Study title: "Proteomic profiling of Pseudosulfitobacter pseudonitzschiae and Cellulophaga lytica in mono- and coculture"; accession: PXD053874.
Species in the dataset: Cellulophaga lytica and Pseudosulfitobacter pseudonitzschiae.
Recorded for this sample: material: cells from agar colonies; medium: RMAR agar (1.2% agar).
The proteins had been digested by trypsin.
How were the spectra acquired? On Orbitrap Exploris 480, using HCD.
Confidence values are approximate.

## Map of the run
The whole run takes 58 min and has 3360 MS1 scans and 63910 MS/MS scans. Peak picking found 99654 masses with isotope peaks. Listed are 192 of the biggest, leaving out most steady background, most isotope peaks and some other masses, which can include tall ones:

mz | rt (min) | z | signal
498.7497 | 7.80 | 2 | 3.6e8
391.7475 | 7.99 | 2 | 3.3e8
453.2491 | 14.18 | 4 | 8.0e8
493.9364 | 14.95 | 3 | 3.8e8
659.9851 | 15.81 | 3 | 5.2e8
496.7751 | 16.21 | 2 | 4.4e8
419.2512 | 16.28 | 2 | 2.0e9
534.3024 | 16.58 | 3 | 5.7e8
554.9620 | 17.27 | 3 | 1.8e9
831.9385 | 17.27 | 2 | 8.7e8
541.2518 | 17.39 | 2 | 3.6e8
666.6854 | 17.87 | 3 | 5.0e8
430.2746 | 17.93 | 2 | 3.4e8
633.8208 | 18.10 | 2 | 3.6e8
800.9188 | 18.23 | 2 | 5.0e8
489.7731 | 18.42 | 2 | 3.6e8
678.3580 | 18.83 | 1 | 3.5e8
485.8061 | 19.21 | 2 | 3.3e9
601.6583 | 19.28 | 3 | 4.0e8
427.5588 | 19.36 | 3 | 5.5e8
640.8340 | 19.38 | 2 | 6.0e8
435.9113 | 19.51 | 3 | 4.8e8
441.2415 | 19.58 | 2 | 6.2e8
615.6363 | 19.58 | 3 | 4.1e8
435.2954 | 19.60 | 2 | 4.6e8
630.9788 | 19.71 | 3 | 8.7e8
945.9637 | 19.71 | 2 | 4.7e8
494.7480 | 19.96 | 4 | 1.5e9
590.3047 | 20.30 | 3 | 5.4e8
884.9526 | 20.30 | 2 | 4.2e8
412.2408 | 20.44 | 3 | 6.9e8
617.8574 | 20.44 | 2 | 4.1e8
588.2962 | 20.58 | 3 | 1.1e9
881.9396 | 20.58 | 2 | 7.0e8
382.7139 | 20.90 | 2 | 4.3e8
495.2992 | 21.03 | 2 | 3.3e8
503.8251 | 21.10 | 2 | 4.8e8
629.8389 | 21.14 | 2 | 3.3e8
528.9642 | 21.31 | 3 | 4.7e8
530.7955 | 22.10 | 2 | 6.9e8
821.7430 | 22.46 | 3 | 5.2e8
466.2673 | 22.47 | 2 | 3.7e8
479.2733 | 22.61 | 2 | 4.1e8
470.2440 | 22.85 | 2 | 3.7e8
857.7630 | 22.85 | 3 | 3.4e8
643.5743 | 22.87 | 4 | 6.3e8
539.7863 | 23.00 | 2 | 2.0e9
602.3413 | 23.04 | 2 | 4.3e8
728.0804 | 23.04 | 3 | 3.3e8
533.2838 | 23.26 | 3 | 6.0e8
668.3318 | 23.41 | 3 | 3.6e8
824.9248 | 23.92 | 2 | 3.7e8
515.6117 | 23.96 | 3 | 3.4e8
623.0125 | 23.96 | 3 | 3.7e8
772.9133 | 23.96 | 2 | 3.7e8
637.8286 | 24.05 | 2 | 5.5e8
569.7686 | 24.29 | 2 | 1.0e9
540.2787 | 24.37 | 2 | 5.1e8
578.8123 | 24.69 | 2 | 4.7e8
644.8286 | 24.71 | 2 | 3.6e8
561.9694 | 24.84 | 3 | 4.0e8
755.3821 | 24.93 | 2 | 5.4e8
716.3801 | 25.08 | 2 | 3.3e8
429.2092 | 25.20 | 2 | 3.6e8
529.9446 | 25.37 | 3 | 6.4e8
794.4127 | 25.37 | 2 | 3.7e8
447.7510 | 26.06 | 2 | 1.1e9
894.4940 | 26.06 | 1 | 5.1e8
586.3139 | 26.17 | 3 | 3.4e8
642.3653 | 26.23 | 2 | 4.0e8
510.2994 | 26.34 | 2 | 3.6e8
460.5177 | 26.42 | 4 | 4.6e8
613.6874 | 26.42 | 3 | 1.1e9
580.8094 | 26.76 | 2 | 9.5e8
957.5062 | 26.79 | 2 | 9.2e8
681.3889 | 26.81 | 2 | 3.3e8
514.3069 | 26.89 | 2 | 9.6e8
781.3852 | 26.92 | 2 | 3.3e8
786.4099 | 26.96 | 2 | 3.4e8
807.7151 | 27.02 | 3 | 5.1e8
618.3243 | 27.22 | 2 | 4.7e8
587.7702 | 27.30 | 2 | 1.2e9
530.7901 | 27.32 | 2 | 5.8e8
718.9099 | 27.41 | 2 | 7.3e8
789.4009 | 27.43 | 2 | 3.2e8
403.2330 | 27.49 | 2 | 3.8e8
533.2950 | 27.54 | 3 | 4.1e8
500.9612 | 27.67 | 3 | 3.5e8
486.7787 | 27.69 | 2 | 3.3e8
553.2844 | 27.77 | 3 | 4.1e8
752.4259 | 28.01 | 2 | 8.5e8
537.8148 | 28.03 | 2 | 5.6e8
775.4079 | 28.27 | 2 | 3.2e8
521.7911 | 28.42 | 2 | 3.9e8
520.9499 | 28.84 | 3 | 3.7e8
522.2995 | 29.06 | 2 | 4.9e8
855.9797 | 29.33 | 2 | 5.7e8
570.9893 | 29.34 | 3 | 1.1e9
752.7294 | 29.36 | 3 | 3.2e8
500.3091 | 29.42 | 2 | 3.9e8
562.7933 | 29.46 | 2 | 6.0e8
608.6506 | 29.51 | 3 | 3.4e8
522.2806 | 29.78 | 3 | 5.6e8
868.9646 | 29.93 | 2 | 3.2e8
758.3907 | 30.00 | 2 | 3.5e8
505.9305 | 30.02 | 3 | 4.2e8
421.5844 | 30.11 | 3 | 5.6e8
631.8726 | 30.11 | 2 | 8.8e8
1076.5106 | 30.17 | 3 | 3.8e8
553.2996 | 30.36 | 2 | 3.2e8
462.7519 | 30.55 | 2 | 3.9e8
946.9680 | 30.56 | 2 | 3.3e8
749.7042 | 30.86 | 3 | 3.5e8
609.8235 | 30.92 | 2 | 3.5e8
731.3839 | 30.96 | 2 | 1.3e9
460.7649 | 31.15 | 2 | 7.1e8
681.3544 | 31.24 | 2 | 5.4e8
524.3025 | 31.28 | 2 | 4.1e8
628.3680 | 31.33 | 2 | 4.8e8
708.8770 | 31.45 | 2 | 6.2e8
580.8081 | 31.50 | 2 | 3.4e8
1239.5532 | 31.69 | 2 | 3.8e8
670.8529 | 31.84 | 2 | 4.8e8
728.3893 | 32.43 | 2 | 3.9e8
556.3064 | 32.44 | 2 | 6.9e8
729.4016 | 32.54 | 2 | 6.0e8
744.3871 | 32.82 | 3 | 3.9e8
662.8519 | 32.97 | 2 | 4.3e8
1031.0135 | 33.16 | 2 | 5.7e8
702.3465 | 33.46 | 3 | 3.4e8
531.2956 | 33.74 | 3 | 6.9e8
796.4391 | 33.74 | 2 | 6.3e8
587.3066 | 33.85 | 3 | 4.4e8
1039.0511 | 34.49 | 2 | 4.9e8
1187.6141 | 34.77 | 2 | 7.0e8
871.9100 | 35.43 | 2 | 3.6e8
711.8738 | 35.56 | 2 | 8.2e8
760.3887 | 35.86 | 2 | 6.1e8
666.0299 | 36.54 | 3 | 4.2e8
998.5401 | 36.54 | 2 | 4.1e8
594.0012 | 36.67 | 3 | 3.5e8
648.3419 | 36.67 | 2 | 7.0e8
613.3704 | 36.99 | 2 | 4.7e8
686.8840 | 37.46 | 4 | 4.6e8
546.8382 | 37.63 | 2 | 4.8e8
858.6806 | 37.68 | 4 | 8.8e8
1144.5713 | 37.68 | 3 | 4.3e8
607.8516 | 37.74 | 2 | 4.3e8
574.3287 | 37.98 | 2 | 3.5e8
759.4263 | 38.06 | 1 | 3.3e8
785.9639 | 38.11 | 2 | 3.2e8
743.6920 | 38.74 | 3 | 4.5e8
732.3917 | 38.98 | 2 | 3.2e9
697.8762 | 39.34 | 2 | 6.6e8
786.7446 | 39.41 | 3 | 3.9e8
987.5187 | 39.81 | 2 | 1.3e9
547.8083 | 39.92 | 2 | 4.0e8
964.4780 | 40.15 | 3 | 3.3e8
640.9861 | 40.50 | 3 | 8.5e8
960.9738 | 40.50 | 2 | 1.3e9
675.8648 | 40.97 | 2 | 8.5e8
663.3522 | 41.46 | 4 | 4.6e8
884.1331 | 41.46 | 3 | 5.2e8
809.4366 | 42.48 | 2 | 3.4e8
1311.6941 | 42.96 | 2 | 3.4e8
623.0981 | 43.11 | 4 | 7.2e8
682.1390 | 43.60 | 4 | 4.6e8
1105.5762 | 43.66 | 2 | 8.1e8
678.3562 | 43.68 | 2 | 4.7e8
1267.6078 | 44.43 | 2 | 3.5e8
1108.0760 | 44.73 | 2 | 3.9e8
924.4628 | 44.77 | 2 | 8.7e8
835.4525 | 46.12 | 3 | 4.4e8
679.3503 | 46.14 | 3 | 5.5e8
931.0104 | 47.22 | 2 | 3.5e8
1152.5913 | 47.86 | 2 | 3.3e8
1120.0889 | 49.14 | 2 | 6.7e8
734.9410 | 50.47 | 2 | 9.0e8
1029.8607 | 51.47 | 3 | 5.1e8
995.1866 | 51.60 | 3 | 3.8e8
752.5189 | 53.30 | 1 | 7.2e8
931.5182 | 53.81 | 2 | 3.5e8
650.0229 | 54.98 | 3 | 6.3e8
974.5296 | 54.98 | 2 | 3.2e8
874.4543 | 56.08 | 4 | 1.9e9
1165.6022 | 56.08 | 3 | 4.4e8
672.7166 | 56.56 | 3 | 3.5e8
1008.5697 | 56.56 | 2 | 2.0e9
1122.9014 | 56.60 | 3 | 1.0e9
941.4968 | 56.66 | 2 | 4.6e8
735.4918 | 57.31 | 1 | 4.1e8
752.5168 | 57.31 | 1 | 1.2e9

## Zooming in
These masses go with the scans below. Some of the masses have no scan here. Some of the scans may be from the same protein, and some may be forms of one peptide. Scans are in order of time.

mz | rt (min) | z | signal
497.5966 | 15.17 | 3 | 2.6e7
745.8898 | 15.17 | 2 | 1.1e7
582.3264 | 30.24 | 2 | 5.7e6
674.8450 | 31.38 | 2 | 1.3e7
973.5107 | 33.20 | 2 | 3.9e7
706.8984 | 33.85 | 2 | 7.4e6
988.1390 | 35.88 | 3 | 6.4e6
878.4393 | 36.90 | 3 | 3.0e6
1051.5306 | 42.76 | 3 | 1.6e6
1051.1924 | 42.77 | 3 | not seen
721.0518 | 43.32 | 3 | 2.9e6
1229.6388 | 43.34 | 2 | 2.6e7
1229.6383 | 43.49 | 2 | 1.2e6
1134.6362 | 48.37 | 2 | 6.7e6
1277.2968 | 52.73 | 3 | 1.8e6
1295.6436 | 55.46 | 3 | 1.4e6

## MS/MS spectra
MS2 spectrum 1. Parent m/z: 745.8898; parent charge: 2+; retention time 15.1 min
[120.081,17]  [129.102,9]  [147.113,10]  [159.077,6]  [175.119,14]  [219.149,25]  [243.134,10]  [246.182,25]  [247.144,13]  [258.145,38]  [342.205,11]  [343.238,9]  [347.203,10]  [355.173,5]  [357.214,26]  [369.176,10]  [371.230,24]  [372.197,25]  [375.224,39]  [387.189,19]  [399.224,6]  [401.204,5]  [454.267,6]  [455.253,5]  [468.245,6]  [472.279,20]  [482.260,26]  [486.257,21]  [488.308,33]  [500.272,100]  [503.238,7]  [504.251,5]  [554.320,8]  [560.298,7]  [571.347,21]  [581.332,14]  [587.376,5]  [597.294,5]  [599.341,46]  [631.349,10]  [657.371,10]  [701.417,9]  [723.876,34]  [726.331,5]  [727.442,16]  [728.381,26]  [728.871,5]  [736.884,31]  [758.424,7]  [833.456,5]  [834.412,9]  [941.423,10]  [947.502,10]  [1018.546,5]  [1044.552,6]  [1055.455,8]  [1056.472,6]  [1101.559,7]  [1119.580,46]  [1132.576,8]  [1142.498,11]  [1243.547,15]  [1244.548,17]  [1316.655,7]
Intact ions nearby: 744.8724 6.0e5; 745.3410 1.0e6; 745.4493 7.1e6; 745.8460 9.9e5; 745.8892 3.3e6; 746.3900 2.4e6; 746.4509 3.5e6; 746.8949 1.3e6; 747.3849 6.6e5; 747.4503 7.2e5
Suggested sequence: ASGRPTYTPLGTNR [99%]
Ion assignments: 159.077: b2; 175.119: y1; 355.173: b4-NH3; 372.197: b4; 560.298: y10 2+; 657.371: y6; 736.884: p-H2O 2+; 758.424: y7; 834.412: b8; 1044.552: b10; 1101.559: b11; 1119.580: y10; 1316.655: b13
Looks chimeric with: VFTSNSQEDYATK, 2+, precursor 745.34. Ions: 147.113: y1; 247.144: b2; 482.260: y4; 726.331: y6; 941.423: y8; 1142.498: y10; 1243.547: y11

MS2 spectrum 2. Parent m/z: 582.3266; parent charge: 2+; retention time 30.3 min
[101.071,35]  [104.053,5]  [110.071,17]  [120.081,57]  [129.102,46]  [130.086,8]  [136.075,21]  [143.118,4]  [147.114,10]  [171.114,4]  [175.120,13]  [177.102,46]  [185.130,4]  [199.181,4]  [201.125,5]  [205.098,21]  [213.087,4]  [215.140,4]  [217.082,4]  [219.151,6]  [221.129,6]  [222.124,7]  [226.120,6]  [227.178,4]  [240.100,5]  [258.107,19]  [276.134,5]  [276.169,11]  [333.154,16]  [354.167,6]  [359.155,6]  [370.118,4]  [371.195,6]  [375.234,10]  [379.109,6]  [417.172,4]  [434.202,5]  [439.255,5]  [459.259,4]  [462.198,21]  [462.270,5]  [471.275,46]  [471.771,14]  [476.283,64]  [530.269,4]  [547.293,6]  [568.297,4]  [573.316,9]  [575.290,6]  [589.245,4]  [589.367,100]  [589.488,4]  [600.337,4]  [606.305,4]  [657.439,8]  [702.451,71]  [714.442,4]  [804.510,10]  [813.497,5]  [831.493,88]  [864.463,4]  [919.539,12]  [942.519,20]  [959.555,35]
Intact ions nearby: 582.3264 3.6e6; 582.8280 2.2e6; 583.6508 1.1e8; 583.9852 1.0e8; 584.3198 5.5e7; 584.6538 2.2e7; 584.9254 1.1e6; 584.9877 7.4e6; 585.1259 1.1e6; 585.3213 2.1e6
Suggested sequence: GFQEIITVTR [99%]
Ion assignments: 101.071: imm Q; 120.081: imm F; 175.120: y1; 177.102: a2; 199.181: int II-CO; 201.125: int TV; 205.098: b2; 215.140: int IT; 227.178: int II; 240.100: int QE-H2O; 258.107: int QE; 276.134: int FQ; 276.169: y2; 333.154: b3; 371.195: int QEI; 375.234: y3; 434.202: a4; 459.259: y4-NH3; 462.198: b4; 471.275: y8-H2O 2+; 471.771: y8-NH3 2+; 476.283: y4; 573.316: p-H2O 2+; 575.290: b5; 589.367: y5; 702.451: y6; 831.493: y7; 942.519: y8-NH3; 959.555: y8

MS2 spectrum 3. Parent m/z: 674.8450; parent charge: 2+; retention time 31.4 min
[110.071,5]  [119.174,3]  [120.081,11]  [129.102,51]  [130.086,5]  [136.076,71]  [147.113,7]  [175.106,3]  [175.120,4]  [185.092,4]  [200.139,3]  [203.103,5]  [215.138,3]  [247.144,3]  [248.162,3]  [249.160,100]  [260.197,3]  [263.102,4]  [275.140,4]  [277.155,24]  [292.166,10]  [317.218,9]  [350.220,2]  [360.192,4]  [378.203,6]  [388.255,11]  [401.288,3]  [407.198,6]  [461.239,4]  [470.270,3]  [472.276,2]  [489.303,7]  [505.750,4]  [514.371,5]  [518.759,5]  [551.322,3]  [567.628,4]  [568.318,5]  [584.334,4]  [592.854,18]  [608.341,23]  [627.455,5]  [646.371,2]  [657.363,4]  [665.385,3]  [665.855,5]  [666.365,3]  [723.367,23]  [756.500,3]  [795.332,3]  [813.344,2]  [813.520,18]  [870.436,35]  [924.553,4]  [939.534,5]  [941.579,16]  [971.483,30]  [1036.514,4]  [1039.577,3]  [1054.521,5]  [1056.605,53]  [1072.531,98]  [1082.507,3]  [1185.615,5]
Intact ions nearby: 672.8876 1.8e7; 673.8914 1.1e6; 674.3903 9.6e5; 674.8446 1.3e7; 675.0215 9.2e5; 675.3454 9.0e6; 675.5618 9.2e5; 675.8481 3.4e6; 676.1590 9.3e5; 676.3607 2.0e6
Suggested sequence: YITTFDGYAGIK [99%]
Ion assignments: 120.081: imm F; 129.102: y1-H2O; 130.086: y1-NH3; 136.076: imm Y; 147.113: y1; 175.106: int TT-CO; 185.092: int TT-H2O; 203.103: int TT; 215.138: int IT; 249.160: a2; 260.197: y2; 263.102: int FD; 277.155: b2; 317.218: y3; 360.192: b3-H2O; 378.203: b3; 388.255: y4; 461.239: b4-H2O; 551.322: y5; 608.341: y6; 723.367: y7; 870.436: y8; 971.483: y9; 1054.521: y10-H2O; 1072.531: y10; 1185.615: y11

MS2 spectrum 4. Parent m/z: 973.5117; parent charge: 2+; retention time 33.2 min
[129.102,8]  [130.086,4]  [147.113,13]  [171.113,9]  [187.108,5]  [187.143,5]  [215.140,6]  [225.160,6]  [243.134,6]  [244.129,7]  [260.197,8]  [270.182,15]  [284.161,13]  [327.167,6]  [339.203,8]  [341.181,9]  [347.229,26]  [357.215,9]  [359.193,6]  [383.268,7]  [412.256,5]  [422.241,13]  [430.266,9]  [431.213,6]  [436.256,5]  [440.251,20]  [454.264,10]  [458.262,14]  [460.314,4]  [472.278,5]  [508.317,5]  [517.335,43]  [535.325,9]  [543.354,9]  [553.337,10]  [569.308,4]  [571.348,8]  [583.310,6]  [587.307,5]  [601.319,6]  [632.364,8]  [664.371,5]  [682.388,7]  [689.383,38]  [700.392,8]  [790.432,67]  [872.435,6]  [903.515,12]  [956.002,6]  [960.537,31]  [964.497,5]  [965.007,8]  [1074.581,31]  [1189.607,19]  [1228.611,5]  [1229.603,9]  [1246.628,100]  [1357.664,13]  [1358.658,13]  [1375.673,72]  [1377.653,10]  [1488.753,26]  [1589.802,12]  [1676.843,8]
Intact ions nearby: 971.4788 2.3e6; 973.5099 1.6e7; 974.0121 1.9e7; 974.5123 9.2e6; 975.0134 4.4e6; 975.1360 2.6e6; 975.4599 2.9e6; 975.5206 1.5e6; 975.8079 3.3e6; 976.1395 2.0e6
Suggested sequence: LGVSTLEGDNGITGDGLSIK [99%]
Ion assignments: 129.102: y1-H2O; 130.086: y1-NH3; 147.113: y1; 171.113: b2; 187.108: int VS; 187.143: int TL-CO; 215.140: int TL; 243.134: int LE; 244.129: int GVS; 260.197: y2; 270.182: b3; 339.203: b4-H2O; 347.229: y3; 357.215: b4; 430.266: a5; 431.213: int STLE; 440.251: b5-H2O; 458.262: b5; 460.314: y4; 517.335: y5; 543.354: a6; 553.337: b6-H2O; 571.348: b6; 632.364: y6; 689.383: y7; 700.392: b7; 790.432: y8; 872.435: b9; 903.515: y9; 960.537: y10; 964.497: p-H2O 2+; 965.007: p-H2O 2+ isotope; 1074.581: y11; 1189.607: y12; 1228.611: y13-H2O; 1229.603: y13-NH3; 1246.628: y13; 1357.664: y14-H2O; 1358.658: y14-H2O isotope; 1375.673: y14; 1488.753: y15; 1589.802: y16; 1676.843: y17

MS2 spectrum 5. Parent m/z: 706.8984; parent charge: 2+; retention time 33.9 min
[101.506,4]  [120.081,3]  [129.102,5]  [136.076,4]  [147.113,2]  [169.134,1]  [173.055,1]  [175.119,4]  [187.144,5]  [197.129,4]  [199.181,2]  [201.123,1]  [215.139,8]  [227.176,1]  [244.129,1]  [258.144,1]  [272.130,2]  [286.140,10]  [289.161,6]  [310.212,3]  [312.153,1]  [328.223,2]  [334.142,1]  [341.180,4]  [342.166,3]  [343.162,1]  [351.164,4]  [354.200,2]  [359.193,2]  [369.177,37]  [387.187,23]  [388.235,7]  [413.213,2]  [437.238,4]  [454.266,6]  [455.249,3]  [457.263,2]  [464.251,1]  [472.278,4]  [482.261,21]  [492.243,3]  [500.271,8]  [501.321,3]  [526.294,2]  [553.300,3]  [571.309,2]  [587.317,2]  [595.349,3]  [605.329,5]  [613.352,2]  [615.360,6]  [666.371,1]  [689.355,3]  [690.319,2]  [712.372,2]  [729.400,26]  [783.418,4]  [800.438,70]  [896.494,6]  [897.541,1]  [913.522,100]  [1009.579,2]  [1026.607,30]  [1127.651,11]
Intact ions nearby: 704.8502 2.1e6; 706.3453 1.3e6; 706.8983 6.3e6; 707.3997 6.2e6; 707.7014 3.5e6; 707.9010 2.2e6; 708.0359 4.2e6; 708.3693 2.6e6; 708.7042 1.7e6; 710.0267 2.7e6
Suggested sequence: GDLTIIANNIVNR [99%]
Ion assignments: 173.055: b2; 175.119: y1; 187.144: int LT-CO; 197.129: int LT-H2O; 199.181: int II-CO; 215.139: int LT; 227.176: int II; 258.144: a3; 286.140: b3; 289.161: y2; 310.212: int LTI-H2O; 328.223: int LTI; 359.193: a4; 369.177: b4-H2O; 387.187: b4; 388.235: y3; 413.213: int IANN; 457.263: y8 2+; 472.278: a5; 482.261: b5-H2O; 500.271: b5; 595.349: b6-H2O; 613.352: b6; 615.360: y5; 712.372: y6-NH3; 729.400: y6; 783.418: y7-NH3; 800.438: y7; 896.494: y8-NH3; 913.522: y8; 1009.579: y9-NH3; 1026.607: y9; 1127.651: y10

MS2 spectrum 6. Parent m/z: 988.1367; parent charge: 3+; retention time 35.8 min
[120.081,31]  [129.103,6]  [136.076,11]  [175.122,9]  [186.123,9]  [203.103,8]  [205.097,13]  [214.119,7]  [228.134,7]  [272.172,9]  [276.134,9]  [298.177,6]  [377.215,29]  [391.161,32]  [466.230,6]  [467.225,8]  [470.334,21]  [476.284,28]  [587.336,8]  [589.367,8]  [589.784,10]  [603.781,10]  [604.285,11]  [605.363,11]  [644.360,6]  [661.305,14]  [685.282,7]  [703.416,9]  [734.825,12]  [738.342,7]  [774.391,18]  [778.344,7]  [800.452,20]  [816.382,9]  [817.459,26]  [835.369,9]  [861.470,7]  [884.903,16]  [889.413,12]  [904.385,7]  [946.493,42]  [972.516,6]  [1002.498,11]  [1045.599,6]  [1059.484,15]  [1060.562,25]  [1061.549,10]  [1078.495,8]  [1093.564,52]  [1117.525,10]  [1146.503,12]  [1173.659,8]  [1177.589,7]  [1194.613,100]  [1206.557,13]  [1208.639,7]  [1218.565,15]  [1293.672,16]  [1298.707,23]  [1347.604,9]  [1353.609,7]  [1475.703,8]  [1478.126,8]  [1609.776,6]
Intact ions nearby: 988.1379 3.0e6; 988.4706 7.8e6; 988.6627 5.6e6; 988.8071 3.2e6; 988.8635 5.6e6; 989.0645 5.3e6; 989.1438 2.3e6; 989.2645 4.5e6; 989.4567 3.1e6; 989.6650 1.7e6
Suggested sequence: FGADPNKTNNFFDSNVTFENNIVTTR [99%]
Ion assignments: 120.081: imm F; 175.122: y1; 186.123: int NV-CO; 203.103: int TT; 205.097: b2; 214.119: int NV; 228.134: int NI; 276.134: b3; 377.215: y3; 391.161: b4; 476.284: y4; 589.367: y5; 603.781: b11 2+; 604.285: b11 2+ isotope; 703.416: y6; 734.825: b13 2+; 778.344: b14 2+; 817.459: y7; 835.369: b15 2+; 884.903: b16 2+; 946.493: y8; 1059.484: b10; 1093.564: y9; 1177.589: y10-NH3; 1194.613: y10; 1206.557: b11; 1293.672: y11; 1353.609: b12; 1609.776: y14

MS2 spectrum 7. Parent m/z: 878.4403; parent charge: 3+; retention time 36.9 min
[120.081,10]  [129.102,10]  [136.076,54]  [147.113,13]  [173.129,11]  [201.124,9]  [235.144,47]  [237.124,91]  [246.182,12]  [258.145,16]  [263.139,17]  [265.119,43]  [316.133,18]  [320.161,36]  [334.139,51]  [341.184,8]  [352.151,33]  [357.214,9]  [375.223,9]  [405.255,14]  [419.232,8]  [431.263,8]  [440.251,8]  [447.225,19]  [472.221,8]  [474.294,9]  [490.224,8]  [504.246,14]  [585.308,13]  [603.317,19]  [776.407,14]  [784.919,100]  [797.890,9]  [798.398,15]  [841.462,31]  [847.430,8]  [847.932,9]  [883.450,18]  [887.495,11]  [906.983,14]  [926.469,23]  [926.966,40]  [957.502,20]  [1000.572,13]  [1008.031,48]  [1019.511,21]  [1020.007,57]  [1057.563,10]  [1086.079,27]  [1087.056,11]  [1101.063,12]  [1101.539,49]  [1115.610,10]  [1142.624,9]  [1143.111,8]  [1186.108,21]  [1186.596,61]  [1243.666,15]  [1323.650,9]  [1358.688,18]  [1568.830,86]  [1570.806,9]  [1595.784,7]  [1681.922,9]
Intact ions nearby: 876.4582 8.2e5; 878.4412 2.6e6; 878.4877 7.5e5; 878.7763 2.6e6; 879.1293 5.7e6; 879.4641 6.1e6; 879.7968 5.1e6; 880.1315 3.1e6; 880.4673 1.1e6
Suggested sequence: YVGLYWSAVYANETDRSNIGNIK [90%]
Ion assignments: 129.102: y1-H2O; 136.076: imm Y; 147.113: y1; 235.144: a2; 263.139: b2; 320.161: b3; 357.214: y3-NH3; 431.263: y4; 797.890: y14 2+; 798.398: y14 2+ isotope; 847.430: y15 2+; 847.932: y15 2+ isotope; 926.469: y17 2+; 926.966: y17 2+ isotope; 1019.511: y18 2+

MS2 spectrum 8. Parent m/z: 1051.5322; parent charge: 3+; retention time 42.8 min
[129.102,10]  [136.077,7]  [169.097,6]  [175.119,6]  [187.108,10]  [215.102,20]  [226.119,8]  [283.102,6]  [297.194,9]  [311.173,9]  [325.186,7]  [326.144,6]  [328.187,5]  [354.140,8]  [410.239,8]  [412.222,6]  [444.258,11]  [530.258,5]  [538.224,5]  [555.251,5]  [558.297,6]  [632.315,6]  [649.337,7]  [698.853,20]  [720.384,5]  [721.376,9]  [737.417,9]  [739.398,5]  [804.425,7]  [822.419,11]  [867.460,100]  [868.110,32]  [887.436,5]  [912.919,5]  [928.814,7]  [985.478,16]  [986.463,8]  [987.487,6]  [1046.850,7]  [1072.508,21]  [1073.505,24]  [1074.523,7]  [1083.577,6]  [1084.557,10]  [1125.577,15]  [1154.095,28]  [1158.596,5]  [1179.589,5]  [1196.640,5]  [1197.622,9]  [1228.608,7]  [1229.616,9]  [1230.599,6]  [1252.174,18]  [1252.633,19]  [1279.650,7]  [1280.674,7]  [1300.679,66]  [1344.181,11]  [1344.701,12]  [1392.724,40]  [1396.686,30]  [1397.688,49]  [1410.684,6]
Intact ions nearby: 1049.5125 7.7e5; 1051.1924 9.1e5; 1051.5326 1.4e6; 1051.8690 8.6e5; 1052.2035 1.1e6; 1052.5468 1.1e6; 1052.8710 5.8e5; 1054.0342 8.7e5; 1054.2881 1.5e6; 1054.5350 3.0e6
Suggested sequence: DVLPVNVTLDETNITMPAGVSYTYNPATR picked at isotope +1 [85%]
Ion assignments: 136.077: imm Y; 175.119: y1; 187.108: a2; 215.102: b2; 226.119: int PAG; 311.173: int PVN; 325.186: int PAGV; 328.187: b3; 410.239: int PVNV; 412.222: int PAGVS; 444.258: y4; 558.297: y5; 698.853: y13 2+; 720.384: b7-NH3; 721.376: y6; 737.417: b7; 822.419: y7; 985.478: y8; 1072.508: y9; 1073.505: y9 isotope; 1228.608: y11; 1229.616: y11 isotope; 1279.650: b12-NH3; 1392.724: b13-H2O; 1396.686: y13; 1397.688: y13 isotope; 1410.684: b13

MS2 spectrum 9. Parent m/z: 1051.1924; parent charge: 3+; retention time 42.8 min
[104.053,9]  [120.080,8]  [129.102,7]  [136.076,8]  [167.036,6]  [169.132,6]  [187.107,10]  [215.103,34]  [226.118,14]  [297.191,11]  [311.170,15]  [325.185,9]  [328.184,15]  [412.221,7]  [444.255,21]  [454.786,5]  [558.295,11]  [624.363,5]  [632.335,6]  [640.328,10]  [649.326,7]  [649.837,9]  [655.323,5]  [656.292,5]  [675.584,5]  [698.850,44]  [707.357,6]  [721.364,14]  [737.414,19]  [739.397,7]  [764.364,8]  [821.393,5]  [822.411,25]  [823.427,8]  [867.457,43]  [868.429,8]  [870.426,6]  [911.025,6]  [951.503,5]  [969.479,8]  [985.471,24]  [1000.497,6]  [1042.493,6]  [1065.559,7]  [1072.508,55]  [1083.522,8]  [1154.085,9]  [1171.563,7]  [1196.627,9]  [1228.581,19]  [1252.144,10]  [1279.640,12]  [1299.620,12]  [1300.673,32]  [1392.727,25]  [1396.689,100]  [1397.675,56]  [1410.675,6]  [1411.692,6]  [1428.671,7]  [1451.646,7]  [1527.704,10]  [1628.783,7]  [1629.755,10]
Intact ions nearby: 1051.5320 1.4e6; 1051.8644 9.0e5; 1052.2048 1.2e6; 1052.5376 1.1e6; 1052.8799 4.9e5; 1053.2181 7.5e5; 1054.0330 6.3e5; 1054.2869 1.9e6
Suggested sequence: DVLPVNVTLDETNITMPAGVSYTYNPATR [99%]
Ion assignments: 104.053: imm M; 136.076: imm Y; 187.107: a2; 215.103: b2; 226.118: int PAG; 311.170: int PVN; 325.185: int PAGV; 328.184: b3; 444.255: y4; 558.295: y5; 698.850: y13 2+; 721.364: y6; 737.414: b7; 764.364: y14 2+; 822.411: y7; 985.471: y8; 1072.508: y9; 1171.563: y10; 1228.581: y11; 1279.640: b12-NH3; 1299.620: y12; 1392.727: b13-H2O; 1396.689: y13; 1527.704: y14; 1628.783: y15

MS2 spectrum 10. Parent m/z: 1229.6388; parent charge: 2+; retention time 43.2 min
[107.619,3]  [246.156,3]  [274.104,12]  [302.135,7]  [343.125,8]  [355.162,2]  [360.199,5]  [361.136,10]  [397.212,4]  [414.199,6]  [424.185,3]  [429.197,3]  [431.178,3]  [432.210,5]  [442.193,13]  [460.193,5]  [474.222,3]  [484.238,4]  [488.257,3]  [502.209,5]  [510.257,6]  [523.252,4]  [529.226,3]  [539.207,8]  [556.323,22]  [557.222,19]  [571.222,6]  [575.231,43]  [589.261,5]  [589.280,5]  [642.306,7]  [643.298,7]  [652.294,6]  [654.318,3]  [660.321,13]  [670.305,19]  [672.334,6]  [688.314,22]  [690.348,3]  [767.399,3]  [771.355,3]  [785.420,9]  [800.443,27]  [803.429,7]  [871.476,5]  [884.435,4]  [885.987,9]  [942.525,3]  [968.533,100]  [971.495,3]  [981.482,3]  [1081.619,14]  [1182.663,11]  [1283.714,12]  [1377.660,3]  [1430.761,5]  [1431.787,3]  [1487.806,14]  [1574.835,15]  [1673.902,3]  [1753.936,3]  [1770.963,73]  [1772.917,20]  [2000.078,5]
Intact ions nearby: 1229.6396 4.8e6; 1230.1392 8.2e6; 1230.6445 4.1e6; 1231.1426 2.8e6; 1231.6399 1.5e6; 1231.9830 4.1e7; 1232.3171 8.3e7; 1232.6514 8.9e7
Suggested sequence: SGESVDIPVSGFTTLPAPFPVNAR [99%]
Ion assignments: 246.156: y2; 274.104: b3; 302.135: int SVD; 343.125: b4-H2O; 360.199: y3; 361.136: b4; 431.178: int ESVD; 442.193: b5-H2O; 556.323: y5; 557.222: b6-H2O; 575.231: b6; 660.321: a7; 670.305: b7-H2O; 688.314: b7; 800.443: y7; 871.476: y8; 884.435: b9; 885.987: y17 2+; 942.525: y18 2+; 968.533: y9; 1081.619: y10; 1182.663: y11; 1283.714: y12; 1377.660: b14; 1487.806: y14; 1574.835: y15; 1673.902: y16; 1753.936: y17-NH3; 1770.963: y17

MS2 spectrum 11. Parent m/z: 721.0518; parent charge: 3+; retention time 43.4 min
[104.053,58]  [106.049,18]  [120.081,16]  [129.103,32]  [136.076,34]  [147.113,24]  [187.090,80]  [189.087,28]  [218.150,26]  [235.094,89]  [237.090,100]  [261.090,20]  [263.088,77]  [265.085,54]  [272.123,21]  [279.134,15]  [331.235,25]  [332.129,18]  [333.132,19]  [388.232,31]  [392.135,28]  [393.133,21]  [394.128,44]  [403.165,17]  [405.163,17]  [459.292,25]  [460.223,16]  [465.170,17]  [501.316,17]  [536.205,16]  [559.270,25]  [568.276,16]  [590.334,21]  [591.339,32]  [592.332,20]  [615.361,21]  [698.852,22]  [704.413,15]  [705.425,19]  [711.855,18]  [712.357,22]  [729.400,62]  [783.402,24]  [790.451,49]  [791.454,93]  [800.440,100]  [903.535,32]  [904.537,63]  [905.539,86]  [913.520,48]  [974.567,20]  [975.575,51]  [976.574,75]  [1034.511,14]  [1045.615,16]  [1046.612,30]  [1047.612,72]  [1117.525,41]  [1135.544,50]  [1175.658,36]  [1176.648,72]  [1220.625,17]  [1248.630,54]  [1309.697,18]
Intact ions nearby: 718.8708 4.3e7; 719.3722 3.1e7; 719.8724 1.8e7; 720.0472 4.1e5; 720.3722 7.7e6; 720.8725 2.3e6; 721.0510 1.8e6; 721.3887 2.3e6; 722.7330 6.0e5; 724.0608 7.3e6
Relative to scan 5, the neutral mass is about 748.35 Da heavier. Shared peaks include that scan's y3, y5, y6, y7 and y8. Moved by the same mass: scan 5's b4 to 1135.544 (b10 here), b5 to 1248.630 (b11 here).
Suggested sequence: YDNSIRGDLTIIANNIVNR [90%]
Ion assignments: 136.076: imm Y; 261.090: b2-H2O; 388.232: y3; 501.316: y4; 559.270: b10-H2O 2+; 568.276: b10 2+; 615.361: y5; 729.400: y6; 783.402: y7-NH3; 800.440: y7; 913.520: y8; 1117.525: b10-H2O; 1135.544: b10; 1220.625: a11; 1248.630: b11

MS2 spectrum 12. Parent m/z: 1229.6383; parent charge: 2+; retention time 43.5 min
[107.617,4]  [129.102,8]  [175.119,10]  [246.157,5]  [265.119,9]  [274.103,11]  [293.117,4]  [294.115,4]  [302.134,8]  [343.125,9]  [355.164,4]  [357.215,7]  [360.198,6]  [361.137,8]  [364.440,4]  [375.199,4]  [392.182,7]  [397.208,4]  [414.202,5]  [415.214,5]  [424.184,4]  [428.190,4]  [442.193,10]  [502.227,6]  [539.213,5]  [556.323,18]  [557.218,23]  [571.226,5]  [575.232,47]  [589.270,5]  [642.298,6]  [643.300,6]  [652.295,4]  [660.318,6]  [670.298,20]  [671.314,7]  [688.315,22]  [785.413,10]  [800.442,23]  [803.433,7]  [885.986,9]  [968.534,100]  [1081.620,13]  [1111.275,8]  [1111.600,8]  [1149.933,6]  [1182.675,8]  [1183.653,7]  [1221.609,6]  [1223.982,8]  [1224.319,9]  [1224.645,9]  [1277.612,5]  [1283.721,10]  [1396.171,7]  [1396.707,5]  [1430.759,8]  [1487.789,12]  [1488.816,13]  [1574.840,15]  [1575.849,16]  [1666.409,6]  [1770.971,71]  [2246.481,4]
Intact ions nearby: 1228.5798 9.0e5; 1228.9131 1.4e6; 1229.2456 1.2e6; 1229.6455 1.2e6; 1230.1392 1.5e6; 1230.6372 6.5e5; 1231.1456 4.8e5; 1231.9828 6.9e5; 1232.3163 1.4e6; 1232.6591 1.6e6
The same precursor as scan 10 and at about the same time. Recurring here: that scan's y9, y10, y11, y12, y14, y15, y17 and y17 2+.
Suggested sequence: SGESVDIPVSGFTTLPAPFPVNAR [99%]
Ion assignments: 175.119: y1; 246.157: y2; 274.103: b3; 302.134: int SVD; 343.125: b4-H2O; 360.198: y3; 361.137: b4; 442.193: b5-H2O; 556.323: y5; 557.218: b6-H2O; 575.232: b6; 660.318: a7; 670.298: b7-H2O; 688.315: b7; 800.442: y7; 885.986: y17 2+; 968.534: y9; 1081.620: y10; 1182.675: y11; 1283.721: y12; 1430.759: y13; 1487.789: y14; 1574.840: y15; 1575.849: y15 isotope; 1770.971: y17

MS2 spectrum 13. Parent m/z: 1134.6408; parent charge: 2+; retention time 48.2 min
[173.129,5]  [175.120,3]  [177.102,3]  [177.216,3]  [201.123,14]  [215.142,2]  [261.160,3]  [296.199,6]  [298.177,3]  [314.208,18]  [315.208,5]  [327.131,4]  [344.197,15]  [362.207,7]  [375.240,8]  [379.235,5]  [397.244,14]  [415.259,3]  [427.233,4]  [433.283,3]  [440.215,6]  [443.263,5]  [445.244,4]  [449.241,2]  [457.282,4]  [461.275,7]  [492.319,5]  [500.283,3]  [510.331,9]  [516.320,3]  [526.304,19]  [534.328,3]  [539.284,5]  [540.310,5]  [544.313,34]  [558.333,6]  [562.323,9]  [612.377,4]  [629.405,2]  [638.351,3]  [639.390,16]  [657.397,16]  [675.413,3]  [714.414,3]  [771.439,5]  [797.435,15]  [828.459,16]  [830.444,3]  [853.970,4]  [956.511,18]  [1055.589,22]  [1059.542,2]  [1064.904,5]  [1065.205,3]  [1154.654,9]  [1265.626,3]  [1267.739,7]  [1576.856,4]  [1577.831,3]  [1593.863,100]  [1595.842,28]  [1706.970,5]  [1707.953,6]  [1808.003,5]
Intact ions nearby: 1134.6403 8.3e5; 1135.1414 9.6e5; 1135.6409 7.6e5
Suggested sequence: TVLFTIPNDLVVQGGPLESIR [99%]
Ion assignments: 173.129: a2; 175.120: y1; 201.123: b2; 215.142: int TI; 261.160: int LF; 296.199: b3-H2O; 314.208: b3; 327.131: int PND; 344.197: int LFT-H2O; 362.207: int LFT; 375.240: y3; 433.283: a4; 440.215: int IPND; 443.263: b4-H2O; 461.275: b4; 534.328: a5; 539.284: int PNDLV; 544.313: b5-H2O; 562.323: b5; 638.351: int PNDLVV; 657.397: b6-H2O; 675.413: b6; 714.414: y6; 771.439: y7; 797.435: y15 2+; 828.459: y8; 853.970: y16 2+; 956.511: y9; 1055.589: y10; 1154.654: y11; 1267.739: y12; 1576.856: y15-NH3; 1593.863: y15; 1706.970: y16; 1808.003: y17

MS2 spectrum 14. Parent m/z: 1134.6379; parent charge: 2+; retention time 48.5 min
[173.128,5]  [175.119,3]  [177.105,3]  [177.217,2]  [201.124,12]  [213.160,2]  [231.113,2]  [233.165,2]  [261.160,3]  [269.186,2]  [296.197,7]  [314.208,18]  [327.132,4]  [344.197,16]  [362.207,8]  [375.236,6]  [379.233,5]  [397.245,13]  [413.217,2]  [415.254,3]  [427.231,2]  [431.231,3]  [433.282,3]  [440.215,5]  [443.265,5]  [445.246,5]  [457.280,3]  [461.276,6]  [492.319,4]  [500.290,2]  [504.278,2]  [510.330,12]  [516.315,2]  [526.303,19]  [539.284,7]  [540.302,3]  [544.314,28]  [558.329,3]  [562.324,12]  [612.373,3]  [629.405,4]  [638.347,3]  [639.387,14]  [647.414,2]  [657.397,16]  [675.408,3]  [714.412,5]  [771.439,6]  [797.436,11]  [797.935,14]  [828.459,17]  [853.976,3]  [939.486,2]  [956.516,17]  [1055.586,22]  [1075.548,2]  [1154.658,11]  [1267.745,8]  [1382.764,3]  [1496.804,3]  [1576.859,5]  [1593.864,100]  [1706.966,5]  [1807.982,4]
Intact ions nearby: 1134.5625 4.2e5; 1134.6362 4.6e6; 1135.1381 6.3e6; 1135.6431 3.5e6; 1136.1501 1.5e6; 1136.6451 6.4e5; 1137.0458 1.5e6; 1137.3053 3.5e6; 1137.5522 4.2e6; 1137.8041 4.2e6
Same precursor as scan 13 and at about the same time. Recurring here: that scan's y9, y10, y11, y12, y15, y15 2+, y16 2+ and y17.
Suggested sequence: TVLFTIPNDLVVQGGPLESIR [99%]
Ion assignments: 173.128: a2; 175.119: y1; 201.124: b2; 213.160: int VL; 233.165: int LF-CO; 261.160: int LF; 296.197: b3-H2O; 314.208: b3; 327.132: int PND; 344.197: int LFT-H2O; 362.207: int LFT; 375.236: y3; 433.282: a4; 440.215: int IPND; 443.265: b4-H2O; 461.276: b4; 504.278: y4; 539.284: int PNDLV; 540.302: int PLESI; 544.314: b5-H2O; 562.324: b5; 638.347: int PNDLVV; 647.414: a6; 657.397: b6-H2O; 675.408: b6; 714.412: y6; 771.439: y7; 797.436: y15 2+; 797.935: y15 2+ isotope; 828.459: y8; 853.976: y16 2+; 939.486: y9-NH3; 956.516: y9; 1055.586: y10; 1154.658: y11; 1267.745: y12; 1382.764: y13; 1496.804: y14; 1593.864: y15; 1807.982: y17

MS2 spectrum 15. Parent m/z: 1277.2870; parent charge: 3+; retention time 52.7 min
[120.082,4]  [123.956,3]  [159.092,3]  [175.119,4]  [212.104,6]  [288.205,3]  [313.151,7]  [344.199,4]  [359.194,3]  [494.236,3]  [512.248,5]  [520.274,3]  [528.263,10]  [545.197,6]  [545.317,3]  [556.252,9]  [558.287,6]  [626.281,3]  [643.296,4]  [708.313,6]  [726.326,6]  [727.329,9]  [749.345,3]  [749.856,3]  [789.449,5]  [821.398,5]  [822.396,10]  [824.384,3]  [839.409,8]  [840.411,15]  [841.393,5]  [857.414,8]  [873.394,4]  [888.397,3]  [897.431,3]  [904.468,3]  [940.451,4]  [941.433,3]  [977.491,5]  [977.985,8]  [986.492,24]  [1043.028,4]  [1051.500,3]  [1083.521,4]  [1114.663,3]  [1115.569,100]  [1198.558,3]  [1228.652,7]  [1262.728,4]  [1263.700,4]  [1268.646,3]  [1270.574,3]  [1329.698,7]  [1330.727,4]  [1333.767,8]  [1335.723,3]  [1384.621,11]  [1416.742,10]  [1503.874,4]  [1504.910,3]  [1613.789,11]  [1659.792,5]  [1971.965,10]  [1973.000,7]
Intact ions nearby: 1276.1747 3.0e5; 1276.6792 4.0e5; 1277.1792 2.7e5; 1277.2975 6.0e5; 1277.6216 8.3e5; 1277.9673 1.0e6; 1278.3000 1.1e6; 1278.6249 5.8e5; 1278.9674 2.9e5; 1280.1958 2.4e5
Suggested sequence: NPNSVNTLGWDADLFTIPNTGWSTIPNDETSAILR [90%]
Ion assignments: 120.082: imm F; 159.092: imm W; 175.119: y1; 212.104: b2; 288.205: y2; 313.151: int PNT; 494.236: b5-H2O; 512.248: b5; 556.252: int PNTGW; 558.287: y10 2+; 626.281: b6; 727.329: b7; 789.449: y7; 822.396: b8-H2O; 840.411: b8; 897.431: b9; 904.468: y8; 977.491: y18-H2O 2+; 977.985: y18-NH3 2+; 986.492: y18 2+; 1043.028: y19 2+; 1083.521: b10; 1115.569: y10; 1198.558: b11; 1228.652: y11; 1329.698: y12; 1384.621: b13; 1416.742: y13; 1659.792: y30 2+; 1971.965: y18

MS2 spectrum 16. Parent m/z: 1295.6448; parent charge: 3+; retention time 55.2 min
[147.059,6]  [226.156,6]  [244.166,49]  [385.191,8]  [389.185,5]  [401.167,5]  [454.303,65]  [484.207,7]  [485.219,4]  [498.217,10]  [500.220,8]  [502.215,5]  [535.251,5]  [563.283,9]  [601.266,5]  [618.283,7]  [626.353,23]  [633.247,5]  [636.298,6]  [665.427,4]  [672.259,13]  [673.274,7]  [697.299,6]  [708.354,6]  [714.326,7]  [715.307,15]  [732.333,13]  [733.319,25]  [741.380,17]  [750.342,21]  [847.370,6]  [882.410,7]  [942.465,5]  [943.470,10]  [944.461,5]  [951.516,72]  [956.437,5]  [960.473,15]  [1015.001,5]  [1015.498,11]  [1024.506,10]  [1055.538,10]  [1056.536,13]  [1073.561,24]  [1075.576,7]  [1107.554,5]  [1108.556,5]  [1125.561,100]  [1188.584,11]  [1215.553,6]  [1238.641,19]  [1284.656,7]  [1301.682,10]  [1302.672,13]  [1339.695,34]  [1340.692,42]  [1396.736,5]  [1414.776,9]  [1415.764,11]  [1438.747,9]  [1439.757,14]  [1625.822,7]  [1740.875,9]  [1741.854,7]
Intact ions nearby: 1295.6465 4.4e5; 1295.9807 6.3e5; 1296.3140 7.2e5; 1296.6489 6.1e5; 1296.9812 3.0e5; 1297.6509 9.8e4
Suggested sequence: FGTTQTNPIIDLINDTSNTVDGEVTIC[+71.0371]PIDGDPLPK [90%]
Ion assignments: 226.156: y2-H2O; 244.166: y2; 385.191: int IC[+71.0371]P; 389.185: b4-H2O; 401.167: int VDGE; 454.303: y4; 498.217: int PIDGD; 500.220: int C[+71.0371]PID; 535.251: b5; 563.283: y10 2+; 618.283: b6-H2O; 626.353: y6; 636.298: b6; 665.427: int PIIDLI; 732.333: b7-H2O; 733.319: b7-NH3; 741.380: y7; 750.342: b7; 942.465: b9-H2O; 951.516: y9; 960.473: b9; 1056.536: b10-NH3; 1073.561: b10; 1107.554: y10-H2O; 1108.556: y10-H2O isotope; 1125.561: y10; 1188.584: b11; 1238.641: y11; 1284.656: b12-NH3; 1301.682: b12; 1339.695: y12; 1340.692: y12 isotope; 1396.736: b13-H2O; 1438.747: y13; 1439.757: y13 isotope; 1625.822: b15-H2O

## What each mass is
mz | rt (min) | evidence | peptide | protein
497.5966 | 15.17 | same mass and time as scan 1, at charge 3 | ASGRPTYTPLGTNR | Conserved repeat domain protein (F0RHA5)
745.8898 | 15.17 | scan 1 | ASGRPTYTPLGTNR | Conserved repeat domain protein (F0RHA5)
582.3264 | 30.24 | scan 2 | GFQEIITVTR | Conserved repeat domain protein (F0RHA5)
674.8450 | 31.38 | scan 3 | YITTFDGYAGIK | Conserved repeat domain protein (F0RHA5)
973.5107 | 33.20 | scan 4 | LGVSTLEGDNGITGDGLSIK | Conserved repeat domain protein (F0RHA5)
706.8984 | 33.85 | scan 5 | GDLTIIANNIVNR | Conserved repeat domain protein (F0RHA5)
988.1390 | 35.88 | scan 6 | FGADPNKTNNFFDSNVTFENNIVTTR | Conserved repeat domain protein (F0RHA5)
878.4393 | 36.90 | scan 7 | YVGLYWSAVYANETDRSNIGNIK | Conserved repeat domain protein (F0RHA5)
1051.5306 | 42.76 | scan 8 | DVLPVNVTLDETNITMPAGVSYTYNPATR picked at isotope +1 | Conserved repeat domain protein (F0RHA5)
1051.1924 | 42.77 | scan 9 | DVLPVNVTLDETNITMPAGVSYTYNPATR | Conserved repeat domain protein (F0RHA5)
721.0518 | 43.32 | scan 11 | YDNSIRGDLTIIANNIVNR | Conserved repeat domain protein (F0RHA5)
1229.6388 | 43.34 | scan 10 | SGESVDIPVSGFTTLPAPFPVNAR | Conserved repeat domain protein (F0RHA5)
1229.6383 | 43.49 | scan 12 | SGESVDIPVSGFTTLPAPFPVNAR | Conserved repeat domain protein (F0RHA5)
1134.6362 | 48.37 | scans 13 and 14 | TVLFTIPNDLVVQGGPLESIR | Conserved repeat domain protein (F0RHA5)
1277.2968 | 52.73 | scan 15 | NPNSVNTLGWDADLFTIPNTGWSTIPNDETSAILR | Conserved repeat domain protein (F0RHA5)
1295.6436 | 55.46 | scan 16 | FGTTQTNPIIDLINDTSNTVDGEVTIC[+71.0371]PIDGDPLPK | Conserved repeat domain protein (F0RHA5)

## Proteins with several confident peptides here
- Scans 1, 2, 3, 4, 5, 6, 7, 8, 9, 10, 11, 12, 13, 14, 15 and 16: 13 peptides of Conserved repeat domain protein (Celly_1319, F0RHA5). These scans cover residues 32-50, 131-153, 241-371, 441-490 and 632-677 of its 4782 residues.